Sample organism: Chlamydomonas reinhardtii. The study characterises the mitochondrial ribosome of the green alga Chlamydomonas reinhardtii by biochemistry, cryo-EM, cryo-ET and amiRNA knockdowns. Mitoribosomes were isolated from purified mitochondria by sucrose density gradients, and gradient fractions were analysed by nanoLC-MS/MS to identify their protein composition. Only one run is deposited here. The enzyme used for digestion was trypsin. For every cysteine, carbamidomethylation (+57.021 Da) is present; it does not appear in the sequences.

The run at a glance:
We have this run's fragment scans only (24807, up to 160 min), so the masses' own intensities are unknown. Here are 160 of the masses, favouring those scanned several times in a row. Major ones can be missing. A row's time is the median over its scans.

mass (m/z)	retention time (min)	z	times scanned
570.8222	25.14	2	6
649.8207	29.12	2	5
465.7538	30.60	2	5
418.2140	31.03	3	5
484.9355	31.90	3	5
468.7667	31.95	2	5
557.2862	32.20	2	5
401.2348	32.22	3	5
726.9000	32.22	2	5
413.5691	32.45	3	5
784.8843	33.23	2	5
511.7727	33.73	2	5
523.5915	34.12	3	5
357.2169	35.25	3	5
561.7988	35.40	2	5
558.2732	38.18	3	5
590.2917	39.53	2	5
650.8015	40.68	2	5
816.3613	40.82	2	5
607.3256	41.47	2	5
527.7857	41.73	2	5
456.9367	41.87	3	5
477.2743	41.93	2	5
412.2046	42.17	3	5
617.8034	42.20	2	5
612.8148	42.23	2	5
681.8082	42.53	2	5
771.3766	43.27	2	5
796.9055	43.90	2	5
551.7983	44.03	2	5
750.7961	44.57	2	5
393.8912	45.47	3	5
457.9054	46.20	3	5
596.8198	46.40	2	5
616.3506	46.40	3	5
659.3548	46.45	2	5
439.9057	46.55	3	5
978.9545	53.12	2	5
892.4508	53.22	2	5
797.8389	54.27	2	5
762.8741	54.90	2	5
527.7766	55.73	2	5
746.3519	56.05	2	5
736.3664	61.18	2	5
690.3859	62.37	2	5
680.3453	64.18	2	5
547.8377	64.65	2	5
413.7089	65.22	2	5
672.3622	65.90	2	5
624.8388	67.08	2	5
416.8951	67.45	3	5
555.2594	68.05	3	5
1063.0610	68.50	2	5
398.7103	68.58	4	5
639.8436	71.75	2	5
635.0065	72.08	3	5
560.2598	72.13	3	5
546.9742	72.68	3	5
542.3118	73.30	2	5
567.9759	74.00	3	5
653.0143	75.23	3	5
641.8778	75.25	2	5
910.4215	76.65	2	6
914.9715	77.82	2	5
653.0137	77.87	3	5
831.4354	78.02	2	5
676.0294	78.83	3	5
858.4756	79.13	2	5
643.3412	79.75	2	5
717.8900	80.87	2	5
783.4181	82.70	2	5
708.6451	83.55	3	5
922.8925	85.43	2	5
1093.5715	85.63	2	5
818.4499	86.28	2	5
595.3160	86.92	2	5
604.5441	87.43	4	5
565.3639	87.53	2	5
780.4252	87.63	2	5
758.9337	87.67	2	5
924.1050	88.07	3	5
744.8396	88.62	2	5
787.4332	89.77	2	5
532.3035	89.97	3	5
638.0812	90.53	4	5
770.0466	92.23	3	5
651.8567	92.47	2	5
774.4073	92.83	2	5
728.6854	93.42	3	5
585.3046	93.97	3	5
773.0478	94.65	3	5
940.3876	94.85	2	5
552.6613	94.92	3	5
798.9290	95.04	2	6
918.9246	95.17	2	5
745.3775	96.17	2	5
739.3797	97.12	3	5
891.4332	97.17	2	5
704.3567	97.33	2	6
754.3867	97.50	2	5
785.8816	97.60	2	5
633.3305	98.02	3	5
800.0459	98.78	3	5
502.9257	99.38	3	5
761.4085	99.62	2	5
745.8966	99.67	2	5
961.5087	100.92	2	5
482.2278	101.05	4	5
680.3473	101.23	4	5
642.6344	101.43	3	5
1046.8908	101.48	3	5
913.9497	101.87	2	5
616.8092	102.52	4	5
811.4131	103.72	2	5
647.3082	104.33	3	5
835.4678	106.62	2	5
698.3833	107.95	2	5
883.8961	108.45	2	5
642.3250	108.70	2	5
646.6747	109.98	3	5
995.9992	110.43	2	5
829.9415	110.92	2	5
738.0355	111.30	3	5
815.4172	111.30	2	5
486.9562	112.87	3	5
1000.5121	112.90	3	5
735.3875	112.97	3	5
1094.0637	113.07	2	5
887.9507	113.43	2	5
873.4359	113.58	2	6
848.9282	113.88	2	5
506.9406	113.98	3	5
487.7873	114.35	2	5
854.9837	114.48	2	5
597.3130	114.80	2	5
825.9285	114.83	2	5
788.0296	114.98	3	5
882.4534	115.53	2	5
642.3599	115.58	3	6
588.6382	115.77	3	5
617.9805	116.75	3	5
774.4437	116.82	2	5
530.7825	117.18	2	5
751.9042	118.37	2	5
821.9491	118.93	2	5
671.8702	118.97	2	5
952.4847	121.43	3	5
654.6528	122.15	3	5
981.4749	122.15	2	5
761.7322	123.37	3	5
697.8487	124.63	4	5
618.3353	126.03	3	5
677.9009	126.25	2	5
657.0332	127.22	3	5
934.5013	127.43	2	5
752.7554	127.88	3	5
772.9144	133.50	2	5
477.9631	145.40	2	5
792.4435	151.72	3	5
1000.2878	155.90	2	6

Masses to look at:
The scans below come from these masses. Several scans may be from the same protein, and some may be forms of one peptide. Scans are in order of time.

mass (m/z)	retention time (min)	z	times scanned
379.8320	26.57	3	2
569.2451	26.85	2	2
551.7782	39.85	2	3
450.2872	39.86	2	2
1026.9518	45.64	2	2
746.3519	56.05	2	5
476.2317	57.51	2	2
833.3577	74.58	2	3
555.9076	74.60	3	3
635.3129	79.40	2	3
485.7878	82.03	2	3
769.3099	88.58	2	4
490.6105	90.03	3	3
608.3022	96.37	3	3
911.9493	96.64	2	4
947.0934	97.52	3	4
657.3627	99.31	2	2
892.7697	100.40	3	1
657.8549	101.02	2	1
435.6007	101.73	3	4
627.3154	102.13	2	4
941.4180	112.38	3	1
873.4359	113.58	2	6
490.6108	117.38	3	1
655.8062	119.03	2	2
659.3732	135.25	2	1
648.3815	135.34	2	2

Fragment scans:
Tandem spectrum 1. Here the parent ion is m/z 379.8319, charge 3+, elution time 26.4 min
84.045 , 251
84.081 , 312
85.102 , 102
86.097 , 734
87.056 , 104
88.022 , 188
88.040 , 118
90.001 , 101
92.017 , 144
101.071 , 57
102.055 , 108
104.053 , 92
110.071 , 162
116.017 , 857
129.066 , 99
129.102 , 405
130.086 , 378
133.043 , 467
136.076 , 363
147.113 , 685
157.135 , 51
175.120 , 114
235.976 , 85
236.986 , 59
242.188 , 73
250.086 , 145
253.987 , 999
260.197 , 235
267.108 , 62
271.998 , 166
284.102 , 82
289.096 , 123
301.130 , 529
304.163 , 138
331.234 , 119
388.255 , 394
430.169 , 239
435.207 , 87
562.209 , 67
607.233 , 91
Annotated peaks: immonium E-H2O (84.045); immonium K-NH3 (84.081); immonium L/I (86.097); internal GA-CO (101.071); immonium E (102.055); immonium H (110.071); internal GA (129.066); y1-H2O (129.102); y1-NH3 (130.086); immonium C(cam) (133.043); immonium Y (136.076); y1 (147.113); y2-H2O (242.188); y2 (260.197); internal HE (267.108); internal CGA (289.096); b2 (301.130); y3 (331.234); y4 (388.255); b3 (430.169)
Top hit: YHECCGALK
Posterior probability: 99%
From: Uncharacterized protein (CHLRE_12g521050v5, A0A2K3D424)

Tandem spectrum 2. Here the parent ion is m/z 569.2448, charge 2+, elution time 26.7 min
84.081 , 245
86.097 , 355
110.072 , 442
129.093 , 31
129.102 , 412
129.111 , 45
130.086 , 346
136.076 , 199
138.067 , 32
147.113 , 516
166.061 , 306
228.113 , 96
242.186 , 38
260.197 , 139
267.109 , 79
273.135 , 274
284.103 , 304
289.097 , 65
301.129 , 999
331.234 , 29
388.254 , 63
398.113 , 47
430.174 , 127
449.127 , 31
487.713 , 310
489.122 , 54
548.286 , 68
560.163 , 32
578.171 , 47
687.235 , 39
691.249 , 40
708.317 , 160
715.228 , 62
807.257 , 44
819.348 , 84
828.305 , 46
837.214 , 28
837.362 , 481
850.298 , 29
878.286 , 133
Same neutral mass as scan 1, at another charge and at about the same time. Recurring here: scan 1's b2, b3, y1, y2, y3 and y4.
Annotated peaks: immonium K-NH3 (84.081); immonium L/I (86.097); immonium H (110.072); y1-H2O (129.102); y1-NH3 (130.086); immonium Y (136.076); y1 (147.113); y2-H2O (242.186); y2 (260.197); internal HE (267.109); a2 (273.135); internal CGA (289.097); b2 (301.129); y3 (331.234); y4 (388.254); b3 (430.174); internal CCGA (449.127); y8^2 (487.713); y5 (548.286); y6 (708.317); b6 (807.257); y7-H2O (819.348); y7 (837.362); a7 (850.298); b7 (878.286)
Top hit: YHECCGALK
Posterior probability: 99%
From: Uncharacterized protein (CHLRE_12g521050v5, A0A2K3D424)

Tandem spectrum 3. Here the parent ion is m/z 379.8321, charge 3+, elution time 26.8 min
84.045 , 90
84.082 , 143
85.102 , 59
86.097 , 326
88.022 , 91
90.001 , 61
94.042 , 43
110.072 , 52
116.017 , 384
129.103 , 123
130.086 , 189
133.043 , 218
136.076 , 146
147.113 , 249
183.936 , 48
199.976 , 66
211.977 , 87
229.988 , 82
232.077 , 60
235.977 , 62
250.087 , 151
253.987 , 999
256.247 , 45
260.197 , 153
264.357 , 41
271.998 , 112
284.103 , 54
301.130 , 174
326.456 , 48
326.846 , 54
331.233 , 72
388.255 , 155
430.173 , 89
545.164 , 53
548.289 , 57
Same neutral mass as scan 2, at another charge and at about the same time. The peaks in common include that scan's b2, b3, y1, y2, y3, y4 and y5.
Annotated peaks: immonium E-H2O (84.045); immonium K-NH3 (84.082); immonium L/I (86.097); immonium H (110.072); y1-H2O (129.103); y1-NH3 (130.086); immonium C(cam) (133.043); immonium Y (136.076); y1 (147.113); y2 (260.197); b2 (301.130); y3 (331.233); y4 (388.255); b3 (430.173); y5 (548.289)
Top hit: YHECCGALK
Posterior probability: 99%
From: Uncharacterized protein (CHLRE_12g521050v5, A0A2K3D424)

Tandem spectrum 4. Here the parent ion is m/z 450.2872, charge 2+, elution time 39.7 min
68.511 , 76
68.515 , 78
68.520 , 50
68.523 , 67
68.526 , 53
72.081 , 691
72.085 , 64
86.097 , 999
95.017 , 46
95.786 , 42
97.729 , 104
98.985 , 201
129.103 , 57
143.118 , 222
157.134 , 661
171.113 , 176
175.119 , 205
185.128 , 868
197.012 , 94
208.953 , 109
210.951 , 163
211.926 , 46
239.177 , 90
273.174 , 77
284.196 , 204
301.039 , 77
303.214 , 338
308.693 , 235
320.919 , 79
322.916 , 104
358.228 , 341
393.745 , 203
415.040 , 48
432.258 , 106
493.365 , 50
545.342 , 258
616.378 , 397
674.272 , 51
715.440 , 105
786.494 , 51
Annotated peaks: immonium V (72.081); immonium L/I (86.097); internal AV-CO (143.118); a2 (157.134); internal AV (171.113); y1 (175.119); b2 (185.128); y4^2 (273.174); b3 (284.196); y2 (303.214); y5^2 (308.693); y6^2 (358.228); y7^2 (393.745); y3 (432.258); y4 (545.342); y5 (616.378); y6 (715.440); y7 (786.494)
Top hit: LAVALEKR
Posterior probability: 99%
From: Uncharacterized protein (CHLRE_12g521050v5, A0A2K3D424)

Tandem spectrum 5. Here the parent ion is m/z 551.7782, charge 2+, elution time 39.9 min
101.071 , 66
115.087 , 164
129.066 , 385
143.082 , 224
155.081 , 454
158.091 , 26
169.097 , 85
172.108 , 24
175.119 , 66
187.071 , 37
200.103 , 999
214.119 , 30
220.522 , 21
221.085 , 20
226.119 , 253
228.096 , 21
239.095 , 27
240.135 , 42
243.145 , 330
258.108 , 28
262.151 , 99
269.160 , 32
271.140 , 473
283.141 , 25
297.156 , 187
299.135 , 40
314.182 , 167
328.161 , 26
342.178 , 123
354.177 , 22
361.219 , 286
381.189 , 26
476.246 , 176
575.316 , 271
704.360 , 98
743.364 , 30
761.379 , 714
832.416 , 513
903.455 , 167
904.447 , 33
Annotated peaks: a2 (101.071); internal AA-CO (115.087); b2 (129.066); internal AA (143.082); y1-NH3 (158.091); a3 (172.108); y1 (175.119); internal GE (187.071); b3 (200.103); internal AAA (214.119); a4 (243.145); internal AGE (258.108); y2 (262.151); b4 (271.140); a5 (314.182); b5 (342.178); y3 (361.219); y7^2 (381.189); y4 (476.246); y5 (575.316); y6 (704.360); y7-H2O (743.364); y7 (761.379); y8 (832.416); y9 (903.455)
Top hit: AGAAAGEVDVSR
Posterior probability: 99%
From: Uncharacterized protein (CHLRE_12g521050v5, A0A2K3D424)

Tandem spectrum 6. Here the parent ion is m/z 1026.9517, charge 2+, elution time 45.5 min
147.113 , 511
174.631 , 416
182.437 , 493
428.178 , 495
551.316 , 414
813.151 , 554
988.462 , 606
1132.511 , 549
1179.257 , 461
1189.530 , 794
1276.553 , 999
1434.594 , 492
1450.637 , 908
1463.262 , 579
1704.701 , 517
Annotated peaks: y1 (147.113); b5-NH3 (428.178); y10 (988.462); y12 (1132.511); y13 (1189.530); b16 (1276.553); y16 (1450.637)
Top hit: QTSGASASSSGGSGPGSEADDIK
Posterior probability: 90%
From: Uncharacterized protein (CHLRE_12g521050v5, A0A2K3D424)

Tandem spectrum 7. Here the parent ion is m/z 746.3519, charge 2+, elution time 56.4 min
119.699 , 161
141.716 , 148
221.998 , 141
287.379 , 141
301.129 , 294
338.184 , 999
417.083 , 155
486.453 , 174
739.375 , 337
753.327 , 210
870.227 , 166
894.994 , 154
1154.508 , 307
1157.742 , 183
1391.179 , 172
Annotated peaks: internal HY (301.129); y2 (338.184); b7 (739.375); y5 (753.327); b10 (1154.508)
Top hit: RPSVSPDHYDYR
Posterior probability: 60%
From: Uncharacterized protein (CHLRE_12g521050v5, A0A2K3D424), if the peptide is right

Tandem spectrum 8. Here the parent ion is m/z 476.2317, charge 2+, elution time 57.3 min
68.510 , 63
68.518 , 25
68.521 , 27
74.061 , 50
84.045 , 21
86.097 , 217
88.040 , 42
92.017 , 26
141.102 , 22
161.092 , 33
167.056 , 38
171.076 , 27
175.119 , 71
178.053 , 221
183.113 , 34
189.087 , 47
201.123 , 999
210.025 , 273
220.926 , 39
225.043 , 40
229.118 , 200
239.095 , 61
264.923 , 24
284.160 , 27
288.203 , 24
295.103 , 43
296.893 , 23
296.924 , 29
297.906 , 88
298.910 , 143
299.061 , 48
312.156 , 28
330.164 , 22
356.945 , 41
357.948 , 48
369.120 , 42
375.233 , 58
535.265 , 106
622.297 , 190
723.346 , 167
Annotated peaks: immonium T (74.061); immonium L/I (86.097); a1 (88.040); internal TS-CO (161.092); internal TS-H2O (171.076); y1 (175.119); internal TS (189.087); a2 (201.123); b2 (229.118); y2 (288.203); b3-H2O (312.156); b3 (330.164); y3 (375.233); y4 (535.265); y5 (622.297); y6 (723.346)
Top hit: DLTSCSLR
Posterior probability: 99%
From: Uncharacterized protein (CHLRE_12g521050v5, A0A2K3D424)

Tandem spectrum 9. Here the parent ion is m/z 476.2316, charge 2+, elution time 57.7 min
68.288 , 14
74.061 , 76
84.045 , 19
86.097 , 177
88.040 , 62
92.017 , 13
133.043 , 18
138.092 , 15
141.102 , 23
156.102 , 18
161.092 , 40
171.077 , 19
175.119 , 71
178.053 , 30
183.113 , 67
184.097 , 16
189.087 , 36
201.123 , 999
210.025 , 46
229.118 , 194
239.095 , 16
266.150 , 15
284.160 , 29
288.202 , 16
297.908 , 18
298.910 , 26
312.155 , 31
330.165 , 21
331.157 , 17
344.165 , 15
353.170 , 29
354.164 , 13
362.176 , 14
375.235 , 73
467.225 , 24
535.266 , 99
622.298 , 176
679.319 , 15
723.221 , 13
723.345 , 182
The same precursor as scan 8 and at about the same time. Recurring here: that scan's b2, b3, y1, y2, y3, y4, y5 and y6.
Annotated peaks: immonium T (74.061); immonium L/I (86.097); a1 (88.040); immonium C(cam) (133.043); internal TS-CO (161.092); internal TS-H2O (171.077); y1 (175.119); internal TS (189.087); a2 (201.123); b2 (229.118); y2 (288.202); b3-H2O (312.155); b3 (330.165); y6-H2O^2 (353.170); y6^2 (362.176); y3 (375.235); precursor-H2O^2 (467.225); y4 (535.266); y5 (622.298); y6 (723.345)
Top hit: DLTSCSLR
Posterior probability: 99%
From: Uncharacterized protein (CHLRE_12g521050v5, A0A2K3D424)

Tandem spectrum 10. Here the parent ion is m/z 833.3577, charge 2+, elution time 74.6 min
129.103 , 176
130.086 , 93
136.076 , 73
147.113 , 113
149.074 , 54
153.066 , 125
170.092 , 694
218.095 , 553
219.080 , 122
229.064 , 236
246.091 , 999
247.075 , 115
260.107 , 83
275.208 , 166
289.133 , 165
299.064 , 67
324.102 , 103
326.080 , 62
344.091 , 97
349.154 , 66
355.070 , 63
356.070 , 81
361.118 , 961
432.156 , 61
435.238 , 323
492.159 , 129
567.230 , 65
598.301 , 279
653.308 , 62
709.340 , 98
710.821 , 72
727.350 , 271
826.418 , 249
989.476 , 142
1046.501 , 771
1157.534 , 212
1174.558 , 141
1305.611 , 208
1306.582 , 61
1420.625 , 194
Annotated peaks: y1-H2O (129.103); y1-NH3 (130.086); immonium Y (136.076); y1 (147.113); a2 (218.095); internal MD-CO (219.080); b2-NH3 (229.064); b2 (246.091); internal MD (247.075); internal MQ (260.107); y2 (275.208); internal CK (289.133); internal YC (324.102); b3-NH3 (344.091); internal QGY (349.154); b3 (361.118); internal DMQG (432.156); y3 (435.238); b4 (492.159); y4 (598.301); y10^2 (653.308); y5-H2O (709.340); y11^2 (710.821); y5 (727.350); y6 (826.418); y7 (989.476); y8 (1046.501); y9-NH3 (1157.534); y9 (1174.558); y10 (1305.611); y11 (1420.625)
Top hit: NMDMQGYVEYCKK
Posterior probability: 99%
From: Uncharacterized protein (CHLRE_12g521050v5, A0A2K3D424)

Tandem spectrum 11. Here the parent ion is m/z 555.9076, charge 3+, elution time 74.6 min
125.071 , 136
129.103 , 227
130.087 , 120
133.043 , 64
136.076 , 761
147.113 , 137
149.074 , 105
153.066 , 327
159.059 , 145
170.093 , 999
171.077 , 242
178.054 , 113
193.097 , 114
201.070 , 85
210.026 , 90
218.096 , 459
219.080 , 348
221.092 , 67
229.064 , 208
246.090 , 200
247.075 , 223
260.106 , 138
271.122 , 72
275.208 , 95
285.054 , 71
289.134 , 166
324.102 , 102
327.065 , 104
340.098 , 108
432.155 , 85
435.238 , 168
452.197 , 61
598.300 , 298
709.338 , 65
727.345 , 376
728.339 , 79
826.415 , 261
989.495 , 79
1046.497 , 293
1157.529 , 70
Same neutral mass as scan 10, at another charge and at about the same time. The peaks in common include scan 10's b2, y1, y2, y3, y4, y5, y6 and y8.
Annotated peaks: y1-H2O (129.103); y1-NH3 (130.087); immonium C(cam) (133.043); immonium Y (136.076); y1 (147.113); internal GY-CO (193.097); a2 (218.096); internal MD-CO (219.080); internal GY (221.092); b2-NH3 (229.064); b2 (246.090); internal MD (247.075); internal MQ (260.106); y2 (275.208); internal CK (289.134); internal YC (324.102); internal DMQG (432.155); y3 (435.238); internal YCK (452.197); y4 (598.300); y5-H2O (709.338); y5 (727.345); y6 (826.415); y8 (1046.497); y9-NH3 (1157.529)
Top hit: NMDMQGYVEYCKK
Posterior probability: 99%
From: Uncharacterized protein (CHLRE_12g521050v5, A0A2K3D424)

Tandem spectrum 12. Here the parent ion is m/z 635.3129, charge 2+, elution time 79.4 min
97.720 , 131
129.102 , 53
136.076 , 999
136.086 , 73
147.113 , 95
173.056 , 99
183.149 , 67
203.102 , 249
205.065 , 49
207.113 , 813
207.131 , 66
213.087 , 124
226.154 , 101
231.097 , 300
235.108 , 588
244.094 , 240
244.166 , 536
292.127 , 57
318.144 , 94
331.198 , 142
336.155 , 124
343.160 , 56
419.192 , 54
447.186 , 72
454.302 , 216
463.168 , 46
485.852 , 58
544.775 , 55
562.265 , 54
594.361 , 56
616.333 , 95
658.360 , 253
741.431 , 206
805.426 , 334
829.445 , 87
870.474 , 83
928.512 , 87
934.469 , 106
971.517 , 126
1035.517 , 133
Annotated peaks: y1-H2O (129.102); immonium Y (136.076); y1 (147.113); internal TE-CO (203.102); internal GM(+15.99) (205.065); a2 (207.113); internal TE-H2O (213.087); y2-H2O (226.154); internal TE (231.097); b2 (235.108); y2 (244.166); b3-H2O (318.144); b3 (336.155); b4-H2O (447.186); y4 (454.302); y10-H2O^2 (544.775); y6-CH4SO (594.361); y6 (658.360); y7-CH4SO (741.431); y7 (805.426); y8-CH4SO (870.474); y8 (934.469); y9-CH4SO (971.517); y9 (1035.517)
Top hit: YATEFGM(+15.99)PLPK
Posterior probability: 99%
From: Uncharacterized protein (CHLRE_12g521050v5, A0A2K3D424)

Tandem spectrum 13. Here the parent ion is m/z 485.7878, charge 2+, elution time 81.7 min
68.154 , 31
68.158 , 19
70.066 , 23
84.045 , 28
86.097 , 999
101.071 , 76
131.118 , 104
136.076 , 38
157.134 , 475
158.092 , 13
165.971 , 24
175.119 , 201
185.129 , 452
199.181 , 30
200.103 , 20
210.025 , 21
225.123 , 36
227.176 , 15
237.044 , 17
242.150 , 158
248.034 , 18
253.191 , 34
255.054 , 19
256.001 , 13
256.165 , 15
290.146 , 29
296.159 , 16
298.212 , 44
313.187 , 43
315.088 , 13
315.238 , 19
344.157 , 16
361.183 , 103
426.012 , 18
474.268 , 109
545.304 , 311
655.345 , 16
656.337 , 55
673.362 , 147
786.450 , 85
Annotated peaks: immonium Q-NH3 (84.045); immonium L/I (86.097); immonium Q (101.071); a2 (157.134); y1-NH3 (158.092); y1 (175.119); b2 (185.129); internal LL-CO (199.181); internal QA (200.103); internal LL (227.176); internal LQ (242.150); internal AIA (256.165); y2 (290.146); b3 (298.212); internal LQA (313.187); y3-NH3 (344.157); y3 (361.183); y4 (474.268); y5 (545.304); y6-NH3 (656.337); y6 (673.362); y7 (786.450)
Top hit: ALLQAIADR
Posterior probability: 99%
From: Uncharacterized protein (CHLRE_12g521050v5, A0A2K3D424)

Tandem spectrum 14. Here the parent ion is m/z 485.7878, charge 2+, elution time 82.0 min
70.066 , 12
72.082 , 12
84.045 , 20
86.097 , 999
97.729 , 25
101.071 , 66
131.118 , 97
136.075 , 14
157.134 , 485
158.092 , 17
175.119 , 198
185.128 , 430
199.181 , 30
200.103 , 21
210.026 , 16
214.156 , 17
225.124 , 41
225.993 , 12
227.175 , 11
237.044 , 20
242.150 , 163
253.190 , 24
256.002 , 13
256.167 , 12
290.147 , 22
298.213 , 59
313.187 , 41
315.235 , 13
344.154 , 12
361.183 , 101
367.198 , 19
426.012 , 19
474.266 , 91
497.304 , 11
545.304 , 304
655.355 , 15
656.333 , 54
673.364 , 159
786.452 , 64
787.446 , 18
Same precursor as scan 13 and at about the same time. Recurring here: that scan's b3, y1, y2, y3, y4, y5, y6 and y7.
Annotated peaks: immonium Q-NH3 (84.045); immonium L/I (86.097); immonium Q (101.071); a2 (157.134); y1-NH3 (158.092); y1 (175.119); b2 (185.128); internal LL-CO (199.181); internal QA (200.103); internal LQ-CO (214.156); internal LL (227.175); internal LQ (242.150); internal AIA (256.167); y2 (290.147); b3 (298.213); internal LQA (313.187); y3-NH3 (344.154); y3 (361.183); y4 (474.266); b5 (497.304); y5 (545.304); y6-H2O (655.355); y6-NH3 (656.333); y6 (673.364); y7 (786.452)
Top hit: ALLQAIADR
Posterior probability: 99%
From: Uncharacterized protein (CHLRE_12g521050v5, A0A2K3D424)

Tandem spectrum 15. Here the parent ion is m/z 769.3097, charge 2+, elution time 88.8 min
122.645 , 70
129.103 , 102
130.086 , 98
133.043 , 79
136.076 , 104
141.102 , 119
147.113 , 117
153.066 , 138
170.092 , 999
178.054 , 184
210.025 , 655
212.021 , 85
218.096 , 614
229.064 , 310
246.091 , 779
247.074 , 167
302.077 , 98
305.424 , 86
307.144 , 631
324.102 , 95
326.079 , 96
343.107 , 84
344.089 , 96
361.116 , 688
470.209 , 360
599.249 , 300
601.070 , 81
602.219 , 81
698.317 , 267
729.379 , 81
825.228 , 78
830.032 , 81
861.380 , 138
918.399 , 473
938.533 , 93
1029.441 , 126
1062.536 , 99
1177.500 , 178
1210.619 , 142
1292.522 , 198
Relative to scan 10, this peptide measures about 128.10 Da lighter. The peaks in common include that scan's b2, b3 and y1. Moved by the same mass: scan 10's y3 to 307.144 (y2 here), y4 to 470.209 (y3 here), y5 to 599.249 (y4 here), y6 to 698.317 (y5 here), y7 to 861.380 (y6 here).
Annotated peaks: y1-H2O (129.103); y1-NH3 (130.086); immonium C(cam) (133.043); immonium Y (136.076); y1 (147.113); a2 (218.096); b2-NH3 (229.064); b2 (246.091); internal MD (247.074); y2 (307.144); internal YC (324.102); b3-H2O (343.107); b3-NH3 (344.089); b3 (361.116); y3 (470.209); y4 (599.249); y5 (698.317); y6 (861.380); y7 (918.399); y8-NH3 (1029.441); y9 (1177.500); y10 (1292.522)
Top hit: NMDMQGYVEYCK
Posterior probability: 99%
From: Uncharacterized protein (CHLRE_12g521050v5, A0A2K3D424)

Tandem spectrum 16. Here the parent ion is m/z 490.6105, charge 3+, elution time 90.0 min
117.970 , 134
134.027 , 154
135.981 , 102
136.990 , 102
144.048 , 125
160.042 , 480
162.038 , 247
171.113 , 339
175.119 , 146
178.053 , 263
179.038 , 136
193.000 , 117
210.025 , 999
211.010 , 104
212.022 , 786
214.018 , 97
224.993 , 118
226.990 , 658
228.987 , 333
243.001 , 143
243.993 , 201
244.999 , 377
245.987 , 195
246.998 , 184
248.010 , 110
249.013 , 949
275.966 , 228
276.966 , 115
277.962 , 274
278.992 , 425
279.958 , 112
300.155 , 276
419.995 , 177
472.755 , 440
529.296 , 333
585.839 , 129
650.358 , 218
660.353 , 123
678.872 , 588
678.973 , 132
Annotated peaks: b2 (171.113); y1 (175.119); b3 (300.155); y9^2 (472.755); y10^2 (529.296); y11^2 (585.839); y12^2 (650.358); y6 (660.353); y13^2 (678.872)
Top hit: LGELLGNLSNAGRR
Posterior probability: 99%
From: Uncharacterized protein (CHLRE_03g145867v5, A0A2K3DVD3)

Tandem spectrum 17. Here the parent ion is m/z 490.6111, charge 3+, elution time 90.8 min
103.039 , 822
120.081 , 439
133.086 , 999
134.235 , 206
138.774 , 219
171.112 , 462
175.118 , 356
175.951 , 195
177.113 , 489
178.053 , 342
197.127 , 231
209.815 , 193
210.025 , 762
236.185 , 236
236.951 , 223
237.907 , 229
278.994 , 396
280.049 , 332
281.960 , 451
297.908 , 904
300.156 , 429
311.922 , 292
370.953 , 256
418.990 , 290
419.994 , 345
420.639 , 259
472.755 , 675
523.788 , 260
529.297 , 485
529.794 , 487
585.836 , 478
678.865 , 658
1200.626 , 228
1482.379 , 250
The same precursor as scan 16. The peaks in common include scan 16's b2, b3, y1, y9^2, y10^2, y11^2 and y13^2.
Annotated peaks: b2 (171.112); y1 (175.118); b3 (300.156); y9^2 (472.755); y10^2 (529.297); y10^2 13C (529.794); y11^2 (585.836); y13^2 (678.865)
Top hit: LGELLGNLSNAGRR
Posterior probability: 90%
From: Uncharacterized protein (CHLRE_03g145867v5, A0A2K3DVD3)

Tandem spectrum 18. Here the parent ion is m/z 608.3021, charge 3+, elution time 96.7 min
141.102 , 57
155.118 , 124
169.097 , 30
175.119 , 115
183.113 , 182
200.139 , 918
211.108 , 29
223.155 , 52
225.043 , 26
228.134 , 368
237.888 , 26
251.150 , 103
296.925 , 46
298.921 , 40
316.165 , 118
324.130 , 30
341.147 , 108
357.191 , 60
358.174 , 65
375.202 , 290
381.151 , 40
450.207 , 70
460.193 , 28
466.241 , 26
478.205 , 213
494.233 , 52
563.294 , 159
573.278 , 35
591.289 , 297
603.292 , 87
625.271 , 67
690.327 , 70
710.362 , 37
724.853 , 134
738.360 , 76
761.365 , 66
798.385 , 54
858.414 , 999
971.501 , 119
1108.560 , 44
Annotated peaks: internal PA-CO (141.102); internal PA (169.097); y1 (175.119); a2 (200.139); b2-NH3 (211.108); internal HL-CO (223.155); b2 (228.134); internal HL (251.150); internal GEH (324.130); internal PGGE (341.147); b3-H2O (357.191); b3-NH3 (358.174); b3 (375.202); internal GGEH (381.151); internal PGGEH (478.205); internal PGGEHL (591.289); y5 (603.292); y6 (690.327); y14^2 (724.853); y7 (761.365); y15^2 (798.385); y8 (858.414); y9 (971.501); y10 (1108.560)
Top hit: NLFPGGEHLPASPAMER
Posterior probability: 99%
From: Uncharacterized protein (CHLRE_12g521050v5, A0A2K3D424)

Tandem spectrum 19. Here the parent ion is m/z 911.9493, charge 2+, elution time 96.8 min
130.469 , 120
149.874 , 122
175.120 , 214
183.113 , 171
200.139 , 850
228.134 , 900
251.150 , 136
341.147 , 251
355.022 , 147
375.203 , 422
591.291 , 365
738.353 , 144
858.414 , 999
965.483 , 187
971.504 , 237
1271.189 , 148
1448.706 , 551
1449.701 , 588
The same neutral mass as scan 18, at another charge and at about the same time. Shared peaks include scan 18's b2, b3, y1, y8 and y9.
Annotated peaks: y1 (175.120); a2 (200.139); b2 (228.134); internal HL (251.150); internal PGGE (341.147); b3 (375.203); internal PGGEHL (591.291); y8 (858.414); b9 (965.483); y9 (971.504); y14 (1448.706); y14 13C (1449.701)
Top hit: NLFPGGEHLPASPAMER
Posterior probability: 90%
From: Uncharacterized protein (CHLRE_12g521050v5, A0A2K3D424)

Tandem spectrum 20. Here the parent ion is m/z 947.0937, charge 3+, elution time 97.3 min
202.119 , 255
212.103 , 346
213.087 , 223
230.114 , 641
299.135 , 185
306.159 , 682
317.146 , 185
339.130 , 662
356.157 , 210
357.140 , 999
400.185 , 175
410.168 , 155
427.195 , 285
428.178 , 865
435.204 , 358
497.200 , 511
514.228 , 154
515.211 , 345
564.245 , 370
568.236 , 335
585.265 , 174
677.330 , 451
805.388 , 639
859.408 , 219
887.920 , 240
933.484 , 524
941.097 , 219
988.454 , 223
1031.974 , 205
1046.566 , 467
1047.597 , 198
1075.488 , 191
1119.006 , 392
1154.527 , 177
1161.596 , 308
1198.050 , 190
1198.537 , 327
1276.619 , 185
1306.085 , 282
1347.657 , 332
Annotated peaks: a2 (202.119); b2-H2O (212.103); b2-NH3 (213.087); b2 (230.114); b3-H2O (299.135); y2 (306.159); b3 (317.146); b4-H2O (356.157); b4-NH3 (357.140); b5-H2O (427.195); b5-NH3 (428.178); y3 (435.204); b6-H2O (514.228); b6-NH3 (515.211); y4 (564.245); b7-H2O (585.265); y5 (677.330); y6 (805.388); y15^2 (859.408); y16^2 (887.920); y7 (933.484); precursor-H2O^3 (941.097); y19^2 (988.454); y20^2 (1031.974); y8 (1046.566); y21^2 (1075.488); y22^2 (1119.006); y23^2 (1154.527); y9 (1161.596); y24^2 (1198.050); y10 (1276.619); y11 (1347.657)
Top hit: QTSGASASSSGGSGPGSEADDIKQLEEMR
Posterior probability: 99%
From: Uncharacterized protein (CHLRE_12g521050v5, A0A2K3D424)

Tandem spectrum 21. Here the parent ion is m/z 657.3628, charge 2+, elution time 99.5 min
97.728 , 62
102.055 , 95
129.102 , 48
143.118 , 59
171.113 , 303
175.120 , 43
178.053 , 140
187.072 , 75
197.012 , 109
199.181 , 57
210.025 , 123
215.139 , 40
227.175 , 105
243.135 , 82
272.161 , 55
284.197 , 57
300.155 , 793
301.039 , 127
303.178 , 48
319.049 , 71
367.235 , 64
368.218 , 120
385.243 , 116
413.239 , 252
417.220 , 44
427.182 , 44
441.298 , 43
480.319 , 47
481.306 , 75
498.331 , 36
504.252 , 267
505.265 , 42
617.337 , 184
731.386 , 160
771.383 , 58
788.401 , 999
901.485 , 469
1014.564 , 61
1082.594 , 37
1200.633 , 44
Against scan 16, the neutral mass is about 156.10 Da lighter. Shared peaks include that scan's b2, b3 and y1. Moved by the same mass: that scan's y6 to 504.252 (y5 here).
Annotated peaks: immonium E (102.055); a2 (143.118); b2 (171.113); y1 (175.120); internal GE (187.072); internal LL-CO (199.181); internal EL-CO (215.139); internal LL (227.175); internal EL (243.135); a3 (272.161); internal LLG (284.197); b3 (300.155); y3 (303.178); a4 (385.243); b4 (413.239); y4 (417.220); y5 (504.252); y6 (617.337); y7 (731.386); y8 (788.401); y9 (901.485); y10 (1014.564); b11 (1082.594); y12 (1200.633)
Top hit: LGELLGNLSNAGR
Posterior probability: 99%
From: Uncharacterized protein (CHLRE_03g145867v5, A0A2K3DVD3)

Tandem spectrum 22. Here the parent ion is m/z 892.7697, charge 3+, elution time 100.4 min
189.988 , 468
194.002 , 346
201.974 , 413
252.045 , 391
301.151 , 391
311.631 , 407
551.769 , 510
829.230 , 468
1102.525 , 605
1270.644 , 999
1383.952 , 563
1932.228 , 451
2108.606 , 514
Annotated peaks: b4 (301.151); y10^2 (551.769); y10 (1102.525); y12 (1270.644)
Top hit: ATGAVAASAADTASTSAPAPPSSSPFMPR selected as M+2
Posterior probability: 60%
From: Uncharacterized protein (CHLRE_12g521050v5, A0A2K3D424), if the peptide is right

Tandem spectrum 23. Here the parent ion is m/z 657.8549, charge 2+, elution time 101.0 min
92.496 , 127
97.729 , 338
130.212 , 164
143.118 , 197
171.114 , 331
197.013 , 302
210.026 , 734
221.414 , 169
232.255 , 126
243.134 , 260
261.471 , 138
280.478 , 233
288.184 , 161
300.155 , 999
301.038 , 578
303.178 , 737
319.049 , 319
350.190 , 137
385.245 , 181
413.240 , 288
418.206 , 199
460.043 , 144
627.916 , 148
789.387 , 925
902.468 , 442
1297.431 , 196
Relative to scan 21, the neutral mass is about 0.98 Da heavier. Shared peaks include that scan's b2, b3, b4 and y3. Moved by the same mass: scan 21's y4 to 418.206, y8 to 789.387, y9 to 902.468.
Annotated peaks: a2 (143.118); b2 (171.114); internal EL (243.134); b3 (300.155); y3 (303.178); a4 (385.245); b4 (413.240); y4 (418.206); y8 (789.387); y9 (902.468)
Top hit: LGELLGNLSN(+0.98)AGR
Posterior probability: 98%
From: Uncharacterized protein (CHLRE_03g145867v5, A0A2K3DVD3)

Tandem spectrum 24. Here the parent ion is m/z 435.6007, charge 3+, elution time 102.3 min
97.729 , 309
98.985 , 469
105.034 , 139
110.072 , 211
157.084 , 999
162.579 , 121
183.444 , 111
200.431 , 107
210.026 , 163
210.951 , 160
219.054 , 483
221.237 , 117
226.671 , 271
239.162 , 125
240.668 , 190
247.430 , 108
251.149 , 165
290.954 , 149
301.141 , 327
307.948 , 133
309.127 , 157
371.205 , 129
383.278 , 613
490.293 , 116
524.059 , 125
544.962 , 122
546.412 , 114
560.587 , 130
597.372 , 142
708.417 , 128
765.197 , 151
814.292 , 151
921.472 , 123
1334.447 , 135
Annotated peaks: immonium H (110.072); b4^2 (240.668); y3 (371.205); b3 (383.278); y5 (597.372); b6 (708.417)
Top hit: LRIPPMLLHSK
Posterior probability: 90%
From: Uncharacterized protein (CHLRE_12g521050v5, A0A2K3D424)

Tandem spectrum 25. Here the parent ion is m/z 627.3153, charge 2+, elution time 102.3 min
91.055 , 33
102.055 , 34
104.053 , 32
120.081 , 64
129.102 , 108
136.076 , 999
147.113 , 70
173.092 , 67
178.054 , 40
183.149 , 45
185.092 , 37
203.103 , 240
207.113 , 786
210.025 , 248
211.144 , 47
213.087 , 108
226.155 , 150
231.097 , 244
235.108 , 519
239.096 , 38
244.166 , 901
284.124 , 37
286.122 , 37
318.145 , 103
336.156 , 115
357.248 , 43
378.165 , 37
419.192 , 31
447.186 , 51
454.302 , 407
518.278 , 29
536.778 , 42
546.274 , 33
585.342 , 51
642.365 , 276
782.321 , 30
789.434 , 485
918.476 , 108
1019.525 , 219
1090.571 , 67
Relative to scan 12, this peptide measures about 16.00 Da lighter. Shared peaks include that scan's b2, b3, y1, y2 and y4. Moved by the same mass: that scan's y6 to 642.365, y7 to 789.434, y8 to 918.476, y9 to 1019.525.
Annotated peaks: immonium E (102.055); immonium M (104.053); immonium F (120.081); y1-H2O (129.102); immonium Y (136.076); y1 (147.113); internal AT (173.092); internal PL-CO (183.149); internal TE-CO (203.103); a2 (207.113); internal PL (211.144); internal TE-H2O (213.087); y2-H2O (226.155); internal TE (231.097); b2 (235.108); y2 (244.166); internal GMP (286.122); b3-H2O (318.145); b3 (336.156); y3 (357.248); internal TEF (378.165); b4-H2O (447.186); y4 (454.302); y10-H2O^2 (536.778); y5 (585.342); y6 (642.365); b7-H2O (782.321); y7 (789.434); y8 (918.476); y9 (1019.525); y10 (1090.571)
Top hit: YATEFGMPLPK
Posterior probability: 99%
From: Uncharacterized protein (CHLRE_12g521050v5, A0A2K3D424)

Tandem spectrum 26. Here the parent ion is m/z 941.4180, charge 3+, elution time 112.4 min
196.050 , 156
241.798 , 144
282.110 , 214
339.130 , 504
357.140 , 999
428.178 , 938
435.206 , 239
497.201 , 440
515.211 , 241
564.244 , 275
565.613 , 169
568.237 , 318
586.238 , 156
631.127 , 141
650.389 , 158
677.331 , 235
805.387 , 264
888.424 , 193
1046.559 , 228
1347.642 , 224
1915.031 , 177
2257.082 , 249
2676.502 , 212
Against scan 20, this peptide measures about 17.03 Da lighter. Recurring here: that scan's y3, y4, y5, y6, y8 and y11.
Annotated peaks: b3-H2O (282.110); b4-H2O (339.130); b4 (357.140); b5 (428.178); y3 (435.206); b6-H2O (497.201); b6 (515.211); y4 (564.244); b7-H2O (568.237); b7 (586.238); y5 (677.331); y6 (805.387); y8 (1046.559); y11 (1347.642)
Top hit: (-17.03)-QTSGASASSSGGSGPGSEADDIKQLEEMR
Posterior probability: 90%
From: Uncharacterized protein (CHLRE_12g521050v5, A0A2K3D424)

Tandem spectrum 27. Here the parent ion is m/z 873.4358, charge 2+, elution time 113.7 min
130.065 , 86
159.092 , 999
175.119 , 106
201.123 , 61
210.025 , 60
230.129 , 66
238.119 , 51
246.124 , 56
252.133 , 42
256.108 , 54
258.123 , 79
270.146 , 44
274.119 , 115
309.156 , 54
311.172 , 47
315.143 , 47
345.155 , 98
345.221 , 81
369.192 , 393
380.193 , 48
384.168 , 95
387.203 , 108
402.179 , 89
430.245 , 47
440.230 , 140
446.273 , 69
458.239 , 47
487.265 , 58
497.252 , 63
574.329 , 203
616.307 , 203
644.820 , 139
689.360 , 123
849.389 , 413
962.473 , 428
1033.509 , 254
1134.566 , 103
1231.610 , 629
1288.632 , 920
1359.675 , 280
Annotated peaks: immonium W (159.092); y1 (175.119); b2 (201.123); internal WA-CO (230.129); internal SW-CO (246.124); internal PTA-H2O (252.133); internal SW-H2O (256.108); internal WA (258.123); internal PTA (270.146); internal SW (274.119); internal WAG (315.143); internal SWA (345.155); y3 (345.221); b3-H2O (369.192); b3 (387.203); internal SWAG (402.179); a4 (430.245); b4-H2O (440.230); y4 (446.273); b4 (458.239); b5-H2O (497.252); y5 (574.329); y11^2 (616.307); y12^2 (644.820); y6 (689.360); y7 (849.389); y8 (962.473); y9 (1033.509); y10 (1134.566); y11 (1231.610); y12 (1288.632); y13 (1359.675)
Top hit: LSWAGPTALCDQTGLR
Posterior probability: 99%
From: Uncharacterized protein (CHLRE_12g521050v5, A0A2K3D424)

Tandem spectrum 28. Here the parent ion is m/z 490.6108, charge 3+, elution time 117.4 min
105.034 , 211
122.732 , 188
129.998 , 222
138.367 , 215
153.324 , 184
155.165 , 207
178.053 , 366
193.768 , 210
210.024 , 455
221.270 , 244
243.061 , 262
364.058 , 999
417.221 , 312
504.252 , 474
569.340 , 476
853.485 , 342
Compared with scan 21, this peptide measures about 156.10 Da heavier. The peaks in common include that scan's y4 and y5. Shifted by that mass: scan 21's b4 to 569.340 (b5 here).
Annotated peaks: y4 (417.221); y5 (504.252); b5 (569.340); b8 (853.485)
Top hit: RLGELLGNLSNAGR
Posterior probability: 90%
From: Uncharacterized protein (CHLRE_03g145867v5, A0A2K3DVD3)

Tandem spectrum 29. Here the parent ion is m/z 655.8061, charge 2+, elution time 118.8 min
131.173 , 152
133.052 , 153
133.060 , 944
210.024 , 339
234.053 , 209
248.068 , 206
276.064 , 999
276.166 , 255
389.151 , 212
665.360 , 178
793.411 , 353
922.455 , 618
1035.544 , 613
Annotated peaks: a2 (248.068); b2 (276.064); y2 (276.166); b3 (389.151); y5 (665.360); y6 (793.411); y7 (922.455); y8 (1035.544)
Top hit: DCIEQFLETR
Posterior probability: 99%
From: Uncharacterized protein (CHLRE_12g521050v5, A0A2K3D424)

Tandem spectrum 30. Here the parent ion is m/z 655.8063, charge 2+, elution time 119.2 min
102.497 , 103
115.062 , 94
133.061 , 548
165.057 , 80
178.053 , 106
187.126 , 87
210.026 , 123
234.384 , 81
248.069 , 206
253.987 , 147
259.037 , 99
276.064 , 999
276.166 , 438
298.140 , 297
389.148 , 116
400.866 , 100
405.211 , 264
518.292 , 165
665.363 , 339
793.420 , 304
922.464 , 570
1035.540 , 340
Same precursor as scan 29 and at about the same time. Shared peaks include that scan's b2, b3, y2, y5, y6, y7 and y8.
Annotated peaks: a2 (248.069); b2 (276.064); y2 (276.166); b3 (389.148); y3 (405.211); y4 (518.292); y5 (665.363); y6 (793.420); y7 (922.464); y8 (1035.540)
Top hit: DCIEQFLETR
Posterior probability: 99%
From: Uncharacterized protein (CHLRE_12g521050v5, A0A2K3D424)

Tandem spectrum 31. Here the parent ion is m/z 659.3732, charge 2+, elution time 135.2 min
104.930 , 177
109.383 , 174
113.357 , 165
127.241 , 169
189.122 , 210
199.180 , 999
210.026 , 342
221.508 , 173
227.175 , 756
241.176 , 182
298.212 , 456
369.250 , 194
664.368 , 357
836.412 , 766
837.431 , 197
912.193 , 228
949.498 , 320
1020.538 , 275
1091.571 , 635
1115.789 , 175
Annotated peaks: y2 (189.122); a2 (199.180); b2 (227.175); b3 (298.212); b4 (369.250); y9 (836.412); y10 (949.498); y11 (1020.538); y12 (1091.571)
Top hit: LLAALGDTGPVVGL, carrying a sodium ion in place of a proton (+21.982 Da) at an undetermined site
Posterior probability: 40%
From: Uncharacterized protein (CHLRE_03g145867v5, A0A2K3DVD3), if the peptide is right

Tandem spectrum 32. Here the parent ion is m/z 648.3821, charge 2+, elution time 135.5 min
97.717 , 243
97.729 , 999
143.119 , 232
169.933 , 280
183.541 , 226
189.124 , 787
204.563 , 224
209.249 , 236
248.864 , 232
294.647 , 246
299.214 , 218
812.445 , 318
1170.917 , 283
Annotated peaks: y2 (189.124); b9 (812.445)
Top hit: LLAALGDTGPVVGL
Posterior probability: 60%
From: Uncharacterized protein (CHLRE_03g145867v5, A0A2K3DVD3), if the peptide is right

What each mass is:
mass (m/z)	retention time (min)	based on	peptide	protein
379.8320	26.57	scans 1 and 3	YHECCGALK	Uncharacterized protein (A0A2K3D424)
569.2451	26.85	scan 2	YHECCGALK	Uncharacterized protein (A0A2K3D424)
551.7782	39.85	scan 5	AGAAAGEVDVSR	Uncharacterized protein (A0A2K3D424)
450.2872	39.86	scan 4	LAVALEKR	Uncharacterized protein (A0A2K3D424)
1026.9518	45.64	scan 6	QTSGASASSSGGSGPGSEADDIK	Uncharacterized protein (A0A2K3D424)
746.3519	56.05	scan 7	RPSVSPDHYDYR (uncertain)	Uncharacterized protein (A0A2K3D424), if the peptide is right
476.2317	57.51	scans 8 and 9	DLTSCSLR	Uncharacterized protein (A0A2K3D424)
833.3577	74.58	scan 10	NMDMQGYVEYCKK	Uncharacterized protein (A0A2K3D424)
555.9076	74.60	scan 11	NMDMQGYVEYCKK	Uncharacterized protein (A0A2K3D424)
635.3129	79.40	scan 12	YATEFGM(+15.99)PLPK	Uncharacterized protein (A0A2K3D424)
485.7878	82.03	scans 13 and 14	ALLQAIADR	Uncharacterized protein (A0A2K3D424)
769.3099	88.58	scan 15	NMDMQGYVEYCK	Uncharacterized protein (A0A2K3D424)
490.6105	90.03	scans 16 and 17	LGELLGNLSNAGRR	Uncharacterized protein (A0A2K3DVD3)
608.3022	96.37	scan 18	NLFPGGEHLPASPAMER	Uncharacterized protein (A0A2K3D424)
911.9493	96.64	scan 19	NLFPGGEHLPASPAMER	Uncharacterized protein (A0A2K3D424)
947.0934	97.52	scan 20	QTSGASASSSGGSGPGSEADDIKQLEEMR	Uncharacterized protein (A0A2K3D424)
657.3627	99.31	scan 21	LGELLGNLSNAGR	Uncharacterized protein (A0A2K3DVD3)
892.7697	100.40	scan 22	ATGAVAASAADTASTSAPAPPSSSPFMPR selected as M+2 (uncertain)	Uncharacterized protein (A0A2K3D424), if the peptide is right
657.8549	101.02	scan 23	LGELLGNLSN(+0.98)AGR	Uncharacterized protein (A0A2K3DVD3)
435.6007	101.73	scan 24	LRIPPMLLHSK	Uncharacterized protein (A0A2K3D424)
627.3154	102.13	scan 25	YATEFGMPLPK	Uncharacterized protein (A0A2K3D424)
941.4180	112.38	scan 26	(-17.03)-QTSGASASSSGGSGPGSEADDIKQLEEMR	Uncharacterized protein (A0A2K3D424)
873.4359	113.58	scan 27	LSWAGPTALCDQTGLR	Uncharacterized protein (A0A2K3D424)
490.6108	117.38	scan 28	RLGELLGNLSNAGR	Uncharacterized protein (A0A2K3DVD3)
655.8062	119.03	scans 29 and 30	DCIEQFLETR	Uncharacterized protein (A0A2K3D424)
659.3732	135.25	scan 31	LLAALGDTGPVVGL, carrying a sodium ion in place of a proton (+21.982 Da) at an undetermined site (only a guess)	Uncharacterized protein (A0A2K3DVD3), if the peptide is right
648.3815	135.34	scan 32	LLAALGDTGPVVGL (uncertain)	Uncharacterized protein (A0A2K3DVD3), if the peptide is right

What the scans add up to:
- Scans 1, 2, 3, 4, 5, 6, 8, 9, 10, 11, 12, 13, 14, 15, 18, 19, 20, 24, 25, 26, 27, 29 and 30: 14 peptides of Uncharacterized protein (CHLRE_12g521050v5, A0A2K3D424). These scans cover residues 34-92, 158-166, 177-186, 195-205, 226-241 and 244-291 of its 334 residues. Scans 7 and 22 may belong here too.
- Scans 16, 17, 21, 23 and 28: 3 peptides of Uncharacterized protein (CHLRE_03g145867v5, A0A2K3DVD3). These scans cover residues 842-856 of its 876 residues. Scans 31 and 32 may belong here too.